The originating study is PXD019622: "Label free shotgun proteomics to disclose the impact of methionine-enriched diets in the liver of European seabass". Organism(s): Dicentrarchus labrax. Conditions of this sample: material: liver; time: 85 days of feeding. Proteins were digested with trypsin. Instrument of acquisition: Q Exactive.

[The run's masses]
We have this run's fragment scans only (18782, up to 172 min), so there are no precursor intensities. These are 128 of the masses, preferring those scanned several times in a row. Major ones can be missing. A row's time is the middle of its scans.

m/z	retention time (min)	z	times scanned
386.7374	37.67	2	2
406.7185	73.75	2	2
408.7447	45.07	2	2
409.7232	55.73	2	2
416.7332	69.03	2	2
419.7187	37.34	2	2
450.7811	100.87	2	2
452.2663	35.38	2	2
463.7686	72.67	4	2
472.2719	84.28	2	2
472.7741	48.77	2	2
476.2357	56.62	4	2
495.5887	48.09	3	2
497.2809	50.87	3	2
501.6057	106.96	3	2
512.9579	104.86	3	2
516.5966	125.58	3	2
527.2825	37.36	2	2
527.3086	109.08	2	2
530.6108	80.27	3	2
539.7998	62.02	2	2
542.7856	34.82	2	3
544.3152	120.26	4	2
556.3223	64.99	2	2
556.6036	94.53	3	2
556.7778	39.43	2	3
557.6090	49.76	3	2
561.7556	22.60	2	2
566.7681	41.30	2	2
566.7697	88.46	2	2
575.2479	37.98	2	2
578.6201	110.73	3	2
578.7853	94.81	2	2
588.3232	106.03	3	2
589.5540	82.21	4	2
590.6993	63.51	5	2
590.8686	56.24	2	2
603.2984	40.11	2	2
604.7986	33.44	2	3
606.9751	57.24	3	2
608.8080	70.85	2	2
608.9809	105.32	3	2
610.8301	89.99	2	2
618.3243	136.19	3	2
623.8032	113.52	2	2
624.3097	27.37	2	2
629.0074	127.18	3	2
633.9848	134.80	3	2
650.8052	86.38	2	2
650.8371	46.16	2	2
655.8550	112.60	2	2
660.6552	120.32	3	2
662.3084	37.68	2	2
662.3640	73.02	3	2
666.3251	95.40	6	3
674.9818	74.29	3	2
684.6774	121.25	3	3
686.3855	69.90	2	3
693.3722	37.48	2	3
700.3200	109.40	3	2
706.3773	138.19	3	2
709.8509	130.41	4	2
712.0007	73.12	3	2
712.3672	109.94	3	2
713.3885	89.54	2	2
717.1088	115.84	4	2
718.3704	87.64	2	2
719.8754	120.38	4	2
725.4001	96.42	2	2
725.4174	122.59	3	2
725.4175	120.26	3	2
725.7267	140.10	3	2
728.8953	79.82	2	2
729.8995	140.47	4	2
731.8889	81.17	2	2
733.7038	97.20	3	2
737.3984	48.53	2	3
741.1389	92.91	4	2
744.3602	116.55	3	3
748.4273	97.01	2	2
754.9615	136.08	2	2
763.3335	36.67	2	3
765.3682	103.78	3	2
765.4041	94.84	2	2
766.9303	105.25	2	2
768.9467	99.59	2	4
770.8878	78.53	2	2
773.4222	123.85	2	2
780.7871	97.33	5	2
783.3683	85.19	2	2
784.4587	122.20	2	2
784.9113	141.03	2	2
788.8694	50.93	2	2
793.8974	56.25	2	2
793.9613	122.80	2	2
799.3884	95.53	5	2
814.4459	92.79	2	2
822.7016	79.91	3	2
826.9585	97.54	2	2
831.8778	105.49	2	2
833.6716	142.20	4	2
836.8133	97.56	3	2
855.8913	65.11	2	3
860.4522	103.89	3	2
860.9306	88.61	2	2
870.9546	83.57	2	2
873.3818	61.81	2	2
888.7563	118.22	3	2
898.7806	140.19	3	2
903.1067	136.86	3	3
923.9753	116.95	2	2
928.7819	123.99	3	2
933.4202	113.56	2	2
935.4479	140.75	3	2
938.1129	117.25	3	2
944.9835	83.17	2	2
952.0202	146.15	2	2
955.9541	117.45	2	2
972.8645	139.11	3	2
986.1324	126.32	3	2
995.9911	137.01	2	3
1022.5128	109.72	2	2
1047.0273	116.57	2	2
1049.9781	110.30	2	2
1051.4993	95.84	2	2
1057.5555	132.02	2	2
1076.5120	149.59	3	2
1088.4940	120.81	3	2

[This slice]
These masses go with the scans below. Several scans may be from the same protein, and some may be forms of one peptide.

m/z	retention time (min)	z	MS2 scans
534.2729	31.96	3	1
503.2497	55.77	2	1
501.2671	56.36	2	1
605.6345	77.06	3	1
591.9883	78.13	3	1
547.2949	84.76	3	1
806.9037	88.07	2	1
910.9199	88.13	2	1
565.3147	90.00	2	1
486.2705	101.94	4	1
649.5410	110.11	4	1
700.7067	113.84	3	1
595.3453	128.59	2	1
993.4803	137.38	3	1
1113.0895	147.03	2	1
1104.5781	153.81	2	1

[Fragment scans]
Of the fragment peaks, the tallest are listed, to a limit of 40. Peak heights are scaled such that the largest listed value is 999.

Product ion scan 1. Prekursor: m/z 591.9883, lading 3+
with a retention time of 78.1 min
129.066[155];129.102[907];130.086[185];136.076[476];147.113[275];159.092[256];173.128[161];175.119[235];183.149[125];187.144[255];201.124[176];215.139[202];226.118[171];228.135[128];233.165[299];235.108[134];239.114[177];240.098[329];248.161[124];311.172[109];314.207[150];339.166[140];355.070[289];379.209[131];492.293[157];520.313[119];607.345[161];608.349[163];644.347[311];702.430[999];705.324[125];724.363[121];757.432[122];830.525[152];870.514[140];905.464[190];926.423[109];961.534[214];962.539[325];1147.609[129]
Top candidate: QQVASLDSDKPILGFR (0.90)
Protein: NudC domain-containing protein 1 (nudcd1, A0A8P4G651)
Fragment ions: y6 at 702.430, b2-NH3 at 240.098, y1 at 175.119, b2-H2O at 239.114, y4 at 492.293, y7 at 830.525, b3-NH3 at 339.166, y3 at 379.209, y10 at 1147.609, b7-H2O at 724.363, b9-H2O at 926.423

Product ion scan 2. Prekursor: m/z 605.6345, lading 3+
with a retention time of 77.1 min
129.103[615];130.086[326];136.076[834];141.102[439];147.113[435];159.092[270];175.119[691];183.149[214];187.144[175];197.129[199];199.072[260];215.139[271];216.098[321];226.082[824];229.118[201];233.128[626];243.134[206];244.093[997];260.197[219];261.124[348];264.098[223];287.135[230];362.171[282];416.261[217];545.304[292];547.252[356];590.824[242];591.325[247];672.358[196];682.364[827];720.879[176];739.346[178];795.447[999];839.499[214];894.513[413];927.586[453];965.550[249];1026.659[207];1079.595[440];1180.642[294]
Top candidate: ENMPYTNAVIHEIQR (0.99)
Protein: Cytochrome P450 2J6 (A0A8C4HDW7)
Fragment ions: y6 at 795.447, b2 at 244.093, imm(Y) at 136.076, y5 at 682.364, b2-H2O at 226.082, y1 at 175.119, internal PY-CO at 233.128, y9 at 1079.595, y7 at 894.513, internal PYTNA at 547.252, internal PY at 261.124, a2 at 216.098, y10 at 1180.642, y4 at 545.304, internal PYT at 362.171, internal EI-CO at 215.139, y8 at 965.550, y10²⁺ 13C at 591.325, y10²⁺ at 590.824, internal TNA at 287.135, y3 at 416.261, internal EI at 243.134, y11²⁺ at 672.358, y12²⁺ at 720.879

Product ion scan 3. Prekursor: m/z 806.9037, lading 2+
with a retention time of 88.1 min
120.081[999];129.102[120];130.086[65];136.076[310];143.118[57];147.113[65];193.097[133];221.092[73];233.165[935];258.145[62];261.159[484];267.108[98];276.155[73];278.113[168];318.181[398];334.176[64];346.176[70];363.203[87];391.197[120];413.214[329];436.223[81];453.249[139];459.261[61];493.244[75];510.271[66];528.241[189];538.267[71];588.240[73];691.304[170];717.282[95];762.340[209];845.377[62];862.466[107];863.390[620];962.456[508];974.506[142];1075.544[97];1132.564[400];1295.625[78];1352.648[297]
Top candidate: FLGYGLVTAYDHEK (0.99)
Protein: Cholesterol 24-hydroxylase (LOC127367917, A0A8C4HU88)
Fragment ions: imm(F) at 120.081, a2 at 233.165, y7 at 863.390, y8 at 962.456, b2 at 261.159, y10 at 1132.564, b3 at 318.181, y3 at 413.214, imm(Y) at 136.076, y12 at 1352.648, y6 at 762.340, y4 at 528.241, y5 at 691.304, internal GYG at 278.113, internal GY-CO at 193.097, y1-H2O at 129.102, internal LGYG at 391.197, internal HE at 267.108, y9 at 1075.544, y11 at 1295.625, internal GY at 221.092, y2 at 276.155, b5 at 538.267, a5 at 510.271, y1 at 147.113, y1-NH3 at 130.086, internal LGY at 334.176, y2-H2O at 258.145, y7-H2O at 845.377

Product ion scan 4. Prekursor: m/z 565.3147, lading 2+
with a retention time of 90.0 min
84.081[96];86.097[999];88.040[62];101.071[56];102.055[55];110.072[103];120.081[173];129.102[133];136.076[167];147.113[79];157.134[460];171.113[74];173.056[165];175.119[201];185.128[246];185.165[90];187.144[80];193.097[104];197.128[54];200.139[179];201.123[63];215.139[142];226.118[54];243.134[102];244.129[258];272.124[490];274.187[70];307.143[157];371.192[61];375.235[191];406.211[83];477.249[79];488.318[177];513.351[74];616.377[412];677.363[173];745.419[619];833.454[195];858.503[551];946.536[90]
Top candidate: DGVLEQLTVR (0.99)
Protein: C1q domain-containing protein (LOC127368403, A0A8C4E9R9)
Fragment ions: imm(L/I) at 86.097, y6 at 745.419, y7 at 858.503, b3 at 272.124, y5 at 616.377, a3 at 244.129, y1 at 175.119, y3 at 375.235, y4 at 488.318, b2 at 173.056, internal LT at 215.139, internal LE at 243.134, internal LT-CO at 187.144, y2 at 274.187, internal TV at 201.123, a1 at 88.040, internal LEQ at 371.192, imm(Q) at 101.071, imm(E) at 102.055, internal LT-H2O at 197.128

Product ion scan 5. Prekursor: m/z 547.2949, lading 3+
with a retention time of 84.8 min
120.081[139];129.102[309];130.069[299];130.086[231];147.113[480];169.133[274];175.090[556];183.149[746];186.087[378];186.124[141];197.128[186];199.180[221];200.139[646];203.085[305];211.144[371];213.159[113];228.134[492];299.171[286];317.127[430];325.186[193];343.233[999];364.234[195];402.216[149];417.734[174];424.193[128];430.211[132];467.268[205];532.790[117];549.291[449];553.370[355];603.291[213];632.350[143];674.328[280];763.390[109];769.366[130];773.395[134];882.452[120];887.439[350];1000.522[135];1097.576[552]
Top candidate: MANIIPLNVAHMTSK (0.99)
Protein: Cytochrome P450 2J6 (A0A8C4HDW7)
Fragment ions: a2 at 175.090, y10 at 1097.576, y1 at 147.113, y10²⁺ at 549.291, b3 at 317.127, y8 at 887.439, y1-H2O at 129.102, b2 at 203.085, internal ANI at 299.171, y6 at 674.328, y1-NH3 at 130.086, y5 at 603.291, internal PLN at 325.186, a4 at 402.216, internal PLNVAH at 632.350, y9 at 1000.522, y7 at 773.395, b4 at 430.211

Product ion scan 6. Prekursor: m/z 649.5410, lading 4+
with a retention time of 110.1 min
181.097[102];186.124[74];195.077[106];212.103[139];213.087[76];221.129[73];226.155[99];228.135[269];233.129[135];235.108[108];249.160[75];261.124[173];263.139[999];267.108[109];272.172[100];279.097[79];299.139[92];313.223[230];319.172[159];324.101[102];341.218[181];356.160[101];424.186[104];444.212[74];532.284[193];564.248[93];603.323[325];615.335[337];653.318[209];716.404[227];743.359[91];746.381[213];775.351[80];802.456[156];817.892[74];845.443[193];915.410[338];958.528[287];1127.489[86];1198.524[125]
Top candidate: FDPDRFHPDAPKPYYC[Carbamidomethyl]YYPF (0.60)
Protein: Cholesterol 24-hydroxylase (LOC127367917, A0A8C4HU88), if the peptide is right
Fragment ions: y2 at 263.139, b7 at 915.410, internal PDRFH at 653.318, b10 at 1198.524, a2 at 235.108, internal PYY at 424.186, b9²⁺ at 564.248, b9 at 1127.489

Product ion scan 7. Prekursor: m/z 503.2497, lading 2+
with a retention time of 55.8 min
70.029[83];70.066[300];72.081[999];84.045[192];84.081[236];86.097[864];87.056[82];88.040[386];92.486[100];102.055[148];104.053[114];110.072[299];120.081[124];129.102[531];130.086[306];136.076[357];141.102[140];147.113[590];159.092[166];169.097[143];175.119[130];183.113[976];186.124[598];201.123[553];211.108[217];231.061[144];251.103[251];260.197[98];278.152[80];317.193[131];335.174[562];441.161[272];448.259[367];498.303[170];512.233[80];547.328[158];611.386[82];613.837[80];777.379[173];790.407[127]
Top candidate: EVDDVIGMK (0.99)
Protein: Cholesterol 24-hydroxylase (LOC127367917, A0A8C4HU88)
Fragment ions: imm(V) at 72.081, imm(L/I) at 86.097, y1 at 147.113, y3 at 335.174, a2 at 201.123, y1-H2O at 129.102, imm(D) at 88.040, y4 at 448.259, y1-NH3 at 130.086, b4-H2O at 441.161, imm(K-NH3) at 84.081, b2-H2O at 211.108, imm(E-H2O) at 84.045, y7 at 777.379, y5 at 547.328, a1 at 102.055, internal DD at 231.061, imm(M) at 104.053, y2 at 278.152

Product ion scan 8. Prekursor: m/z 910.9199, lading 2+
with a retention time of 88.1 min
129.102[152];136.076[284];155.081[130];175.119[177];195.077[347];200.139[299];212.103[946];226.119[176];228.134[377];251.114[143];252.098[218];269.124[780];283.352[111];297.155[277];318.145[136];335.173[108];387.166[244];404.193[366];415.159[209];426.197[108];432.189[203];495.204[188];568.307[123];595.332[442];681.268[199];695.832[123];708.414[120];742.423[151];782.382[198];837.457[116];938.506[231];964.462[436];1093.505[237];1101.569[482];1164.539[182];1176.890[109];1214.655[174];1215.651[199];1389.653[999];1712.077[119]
Top candidate: NPGYPQAEGLLGEC[Carbamidomethyl]MGK (0.99)
Protein: Endophilin-A2 (sh3gl1b, A0A8C4GNM9)
Fragment ions: y13 at 1389.653, b2 at 212.103, b3 at 269.124, y9 at 964.462, a4 at 404.193, b2-NH3 at 195.077, imm(Y) at 136.076, internal PQA at 297.155, y10 at 1093.505, b3-NH3 at 252.098, b4-NH3 at 415.159, b4 at 432.189, y6 at 681.268, y4 at 495.204, y11 at 1164.539, internal PQ at 226.119, y1-H2O at 129.102, b3-H2O at 251.114, y3-NH3 at 318.145, internal PG at 155.081, internal PQAE at 426.197, y3 at 335.173

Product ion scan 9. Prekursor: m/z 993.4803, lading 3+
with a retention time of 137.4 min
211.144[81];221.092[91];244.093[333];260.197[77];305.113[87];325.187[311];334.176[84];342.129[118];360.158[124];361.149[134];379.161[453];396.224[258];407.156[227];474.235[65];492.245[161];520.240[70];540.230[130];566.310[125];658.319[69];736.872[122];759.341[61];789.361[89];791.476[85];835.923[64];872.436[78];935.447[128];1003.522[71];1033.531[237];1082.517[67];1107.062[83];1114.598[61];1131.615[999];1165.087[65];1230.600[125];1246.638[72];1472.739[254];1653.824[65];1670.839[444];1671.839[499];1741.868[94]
Top candidate: GEGYIMDFPLNAPTPEDPNEFRDIIK (0.90)
Protein: Phenazine biosynthesis like protein domain containing (LOC127351116, A0A8P4KPN2)
Fragment ions: y9 at 1131.615, y14 13C at 1671.839, a4 at 379.161, y14 at 1670.839, b3 at 244.093, internal PLN at 325.187, internal PLNA at 396.224, y12 at 1472.739, y18²⁺ at 1033.531, b4 at 407.156, a5 at 492.245, internal PTPED at 540.230, y9²⁺ at 566.310, internal IMD at 360.158, y12²⁺ at 736.872, internal PED at 342.129, y15 at 1741.868, internal GY at 221.092, y6 at 791.476, internal GYI at 334.176, y19²⁺ at 1107.062, internal PL at 211.144, y2 at 260.197, y10 at 1246.638, b5 at 520.240, y14-NH3 at 1653.824, y14²⁺ at 835.923, internal PNEFRD at 759.341, y9-NH3 at 1114.598

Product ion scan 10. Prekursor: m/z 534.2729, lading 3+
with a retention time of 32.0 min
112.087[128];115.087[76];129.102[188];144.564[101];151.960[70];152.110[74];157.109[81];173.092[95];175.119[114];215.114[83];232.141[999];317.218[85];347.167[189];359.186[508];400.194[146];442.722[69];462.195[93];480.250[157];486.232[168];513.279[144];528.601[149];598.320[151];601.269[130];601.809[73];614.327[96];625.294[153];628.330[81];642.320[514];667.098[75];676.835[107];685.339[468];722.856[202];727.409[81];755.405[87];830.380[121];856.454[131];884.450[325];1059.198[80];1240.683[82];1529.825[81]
Top candidate: RGGELELEVRDDGR (0.99)
Protein: Phenazine biosynthesis like protein domain containing (LOC127351116, A0A8P4KPN2)
Fragment ions: y2 at 232.141, b6 at 642.320, y6²⁺ at 359.186, b12²⁺ at 685.339, b8 at 884.450, y13²⁺ at 722.856, y3 at 347.167, internal VRDD at 486.232, y8²⁺ at 480.250, b6-NH3 at 625.294, parent-NH3³⁺ at 528.601, b4 at 400.194, b5 at 513.279, a8 at 856.454, y5-NH3 at 601.269, imm(R-NH3) at 112.087, y1 at 175.119, a6 at 614.327, y4 at 462.195, b7 at 755.405, y2-NH3 at 215.114, y1-H2O at 157.109, a7 at 727.409

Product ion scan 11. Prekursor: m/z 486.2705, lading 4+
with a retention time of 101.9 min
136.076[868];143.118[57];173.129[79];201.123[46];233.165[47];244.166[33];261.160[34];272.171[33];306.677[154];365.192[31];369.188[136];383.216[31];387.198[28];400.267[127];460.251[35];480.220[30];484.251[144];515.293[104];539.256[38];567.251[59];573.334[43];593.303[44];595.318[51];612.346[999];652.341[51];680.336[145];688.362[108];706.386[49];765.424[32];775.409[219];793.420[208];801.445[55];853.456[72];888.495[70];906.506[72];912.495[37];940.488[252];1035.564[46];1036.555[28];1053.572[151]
Top candidate: unknown

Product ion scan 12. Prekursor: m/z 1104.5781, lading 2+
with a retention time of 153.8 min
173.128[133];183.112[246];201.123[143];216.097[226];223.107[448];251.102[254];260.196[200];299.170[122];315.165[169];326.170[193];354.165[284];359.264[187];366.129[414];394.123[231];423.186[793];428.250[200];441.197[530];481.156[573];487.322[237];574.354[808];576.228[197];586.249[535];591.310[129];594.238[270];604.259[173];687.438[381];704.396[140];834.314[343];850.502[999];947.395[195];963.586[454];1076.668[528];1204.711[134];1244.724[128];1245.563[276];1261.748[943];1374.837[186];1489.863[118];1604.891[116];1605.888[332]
Top candidate: [Gln->pyro-Glu]-QEISYDDLGQLIYLSQVLK (0.99)
Protein: Cholesterol 24-hydroxylase (LOC127367917, A0A8C4HU88)
Fragment ions: y7 at 850.502, y11 at 1261.748, y5 at 574.354, b4-H2O at 423.186, internal SYDD at 481.156, b5-H2O at 586.249, b4 at 441.197, y9 at 1076.668, y8 at 963.586, internal SY-CO at 223.107, internal SYD at 366.129, y6 at 687.438, b7 at 834.314, b3 at 354.165, b11 at 1245.563, internal SY at 251.102, internal IS-H2O at 183.112, y4 at 487.322, internal YDD at 394.123, internal SQ at 216.097, internal LSQV at 428.250, y2 at 260.196, b8 at 947.395, a3 at 326.170, y3 at 359.264, y12 at 1374.837, b5 at 604.259, internal SQV at 315.165, internal IS at 201.123, internal IS-CO at 173.128, y11-NH3 at 1244.724, internal LGQ at 299.170, y13 at 1489.863, y14 at 1604.891

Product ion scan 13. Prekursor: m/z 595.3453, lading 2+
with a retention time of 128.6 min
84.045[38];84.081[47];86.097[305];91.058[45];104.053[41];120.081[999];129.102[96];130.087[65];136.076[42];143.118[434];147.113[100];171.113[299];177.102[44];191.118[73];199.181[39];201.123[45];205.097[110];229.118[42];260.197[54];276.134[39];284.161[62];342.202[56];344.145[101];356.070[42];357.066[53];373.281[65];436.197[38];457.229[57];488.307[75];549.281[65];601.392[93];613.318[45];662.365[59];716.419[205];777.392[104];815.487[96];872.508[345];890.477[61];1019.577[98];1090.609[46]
Top candidate: VAFGVDLDLLK (0.99)
Protein: Cholesterol 24-hydroxylase (LOC127367917, A0A8C4HU88)
Fragment ions: imm(F) at 120.081, a2 at 143.118, y8 at 872.508, imm(L/I) at 86.097, b2 at 171.113, y6 at 716.419, internal FG at 205.097, internal DLD at 344.145, y1 at 147.113, y9 at 1019.577, y7 at 815.487, y1-H2O at 129.102, y5 at 601.392, y4 at 488.307, y1-NH3 at 130.087, y3 at 373.281, internal DLDL at 457.229, internal LDL at 342.202, y2 at 260.197, imm(K-NH3) at 84.081, y10 at 1090.609, internal DL-CO at 201.123, internal FG-CO at 177.102, internal DL at 229.118, internal AFG at 276.134

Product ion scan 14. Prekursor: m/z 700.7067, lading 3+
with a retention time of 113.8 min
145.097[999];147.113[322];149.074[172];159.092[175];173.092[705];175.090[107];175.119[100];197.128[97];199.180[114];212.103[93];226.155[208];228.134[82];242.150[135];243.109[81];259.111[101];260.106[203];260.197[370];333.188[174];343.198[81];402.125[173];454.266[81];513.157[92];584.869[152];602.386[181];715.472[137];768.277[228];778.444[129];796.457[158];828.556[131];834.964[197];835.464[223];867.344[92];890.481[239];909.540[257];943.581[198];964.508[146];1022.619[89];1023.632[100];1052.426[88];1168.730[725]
Top candidate: TAMQNGDDVPKDILTQIIK (0.99)
Protein: Cholesterol 24-hydroxylase (LOC127367917, A0A8C4HU88)
Fragment ions: a2 at 145.097, y10 at 1168.730, b2 at 173.092, y2 at 260.197, y1 at 147.113, y16-NH3²⁺ at 890.481, y15²⁺ 13C at 835.464, internal PK at 226.155, internal MQ at 260.106, y8 at 943.581, y15²⁺ at 834.964, y5 at 602.386, internal NGDD at 402.125, y10²⁺ at 584.869, y17²⁺ at 964.508, y6 at 715.472, internal QI at 242.150, y7 at 828.556, internal VP at 197.128, internal PKDI at 454.266, internal LTQ at 343.198, internal QN at 243.109

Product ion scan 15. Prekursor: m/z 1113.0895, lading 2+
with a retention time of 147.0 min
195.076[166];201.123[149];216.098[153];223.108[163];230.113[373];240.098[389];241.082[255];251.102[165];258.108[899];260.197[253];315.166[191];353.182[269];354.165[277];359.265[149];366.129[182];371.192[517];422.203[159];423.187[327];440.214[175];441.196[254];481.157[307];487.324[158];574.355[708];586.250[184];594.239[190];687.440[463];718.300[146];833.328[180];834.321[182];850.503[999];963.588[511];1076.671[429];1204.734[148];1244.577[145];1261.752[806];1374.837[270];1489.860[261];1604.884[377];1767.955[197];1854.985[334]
Relative to scan 12, the neutral mass is about 17.02 Da heavier. The peaks in common include scan 12's y6, y7, y8, y9, y11, y12, y13 and y14. Moved by the same mass: that scan's b3 to 371.192.
Top candidate: QEISYDDLGQLIYLSQVLK (0.99)
Protein: Cholesterol 24-hydroxylase (LOC127367917, A0A8C4HU88)
Fragment ions: y7 at 850.503, b2 at 258.108, y11 at 1261.752, y5 at 574.355, b3 at 371.192, y8 at 963.588, y6 at 687.440, y9 at 1076.671, b2-H2O at 240.098, y14 at 1604.884, a2 at 230.113, y16 at 1854.985, internal SYDD at 481.157, b3-NH3 at 354.165, y12 at 1374.837, b3-H2O at 353.182, y13 at 1489.860, b2-NH3 at 241.082, b4-NH3 at 441.196, y2 at 260.197, y15 at 1767.955, internal SQV at 315.166, internal SYD at 366.129, b7-NH3 at 834.321, b7-H2O at 833.328, b4-H2O at 440.214, internal SY at 251.102, internal SY-CO at 223.108, y4 at 487.324, internal SQ at 216.098, y3 at 359.265, internal IS at 201.123, y10 at 1204.734, b6-H2O at 718.300, b11-H2O at 1244.577

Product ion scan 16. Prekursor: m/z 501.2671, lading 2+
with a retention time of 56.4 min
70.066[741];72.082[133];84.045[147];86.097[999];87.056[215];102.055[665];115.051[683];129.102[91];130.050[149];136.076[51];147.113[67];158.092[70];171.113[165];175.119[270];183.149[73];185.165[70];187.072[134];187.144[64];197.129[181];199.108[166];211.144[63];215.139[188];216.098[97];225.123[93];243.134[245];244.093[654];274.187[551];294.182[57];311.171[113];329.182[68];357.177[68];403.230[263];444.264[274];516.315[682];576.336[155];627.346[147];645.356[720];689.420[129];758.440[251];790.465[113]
Top candidate: GGELELEVR (0.99)
Protein: Phenazine biosynthesis like protein domain containing (LOC127351116, A0A8P4KPN2)
Fragment ions: imm(L/I) at 86.097, y5 at 645.356, b2 at 115.051, y4 at 516.315, imm(E) at 102.055, b3 at 244.093, y2 at 274.187, y1 at 175.119, y3 at 403.230, y6 at 758.440, internal EL at 243.134, a2 at 87.056, internal EL-CO at 215.139, imm(E-H2O) at 84.045, y5-H2O at 627.346, internal GE at 187.072, imm(V) at 72.082, a3 at 216.098, internal EL-H2O at 225.123, y1-NH3 at 158.092, a4 at 329.182, b4 at 357.177

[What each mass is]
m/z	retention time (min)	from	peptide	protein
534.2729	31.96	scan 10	RGGELELEVRDDGR	Phenazine biosynthesis like protein domain containing (A0A8P4KPN2)
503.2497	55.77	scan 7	EVDDVIGMK	Cholesterol 24-hydroxylase (A0A8C4HU88)
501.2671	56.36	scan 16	GGELELEVR	Phenazine biosynthesis like protein domain containing (A0A8P4KPN2)
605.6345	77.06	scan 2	ENMPYTNAVIHEIQR	Cytochrome P450 2J6 (A0A8C4HDW7)
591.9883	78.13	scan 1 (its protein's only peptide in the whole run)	QQVASLDSDKPILGFR	nudcd1 (rests on one peptide)
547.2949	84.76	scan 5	MANIIPLNVAHMTSK	Cytochrome P450 2J6 (A0A8C4HDW7)
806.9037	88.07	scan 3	FLGYGLVTAYDHEK	Cholesterol 24-hydroxylase (A0A8C4HU88)
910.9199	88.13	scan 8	NPGYPQAEGLLGEC[Carbamidomethyl]MGK	sh3gl1b
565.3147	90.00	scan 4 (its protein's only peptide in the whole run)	DGVLEQLTVR	C1q domain-containing protein (A0A8C4E9R9) (rests on one peptide)
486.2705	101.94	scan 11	unassigned	-
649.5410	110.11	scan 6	FDPDRFHPDAPKPYYC[Carbamidomethyl]YYPF (uncertain)	Cholesterol 24-hydroxylase (A0A8C4HU88), if the peptide is right
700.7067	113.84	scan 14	TAMQNGDDVPKDILTQIIK	Cholesterol 24-hydroxylase (A0A8C4HU88)
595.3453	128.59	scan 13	VAFGVDLDLLK	Cholesterol 24-hydroxylase (A0A8C4HU88)
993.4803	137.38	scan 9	GEGYIMDFPLNAPTPEDPNEFRDIIK	Phenazine biosynthesis like protein domain containing (A0A8P4KPN2)
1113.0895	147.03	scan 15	QEISYDDLGQLIYLSQVLK	Cholesterol 24-hydroxylase (A0A8C4HU88)
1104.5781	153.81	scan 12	[Gln->pyro-Glu]-QEISYDDLGQLIYLSQVLK	Cholesterol 24-hydroxylase (A0A8C4HU88)

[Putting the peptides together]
- Scans 2 and 5: 2 peptides of Cytochrome P450 2J6 (A0A8C4HDW7). These scans cover residues 356-385 of its 501 residues.
- Scans 3, 7, 12, 13, 14 and 15: 5 peptides of Cholesterol 24-hydroxylase (LOC127367917, A0A8C4HU88). These scans cover residues 129-142, 204-214, 272-290 and 346-373 of its 507 residues. Scan 6 may belong here too.
- Scans 9, 10 and 16: 3 peptides of Phenazine biosynthesis like protein domain containing (LOC127351116, A0A8P4KPN2). These scans cover residues 120-145 and 261-274 of its 291 residues.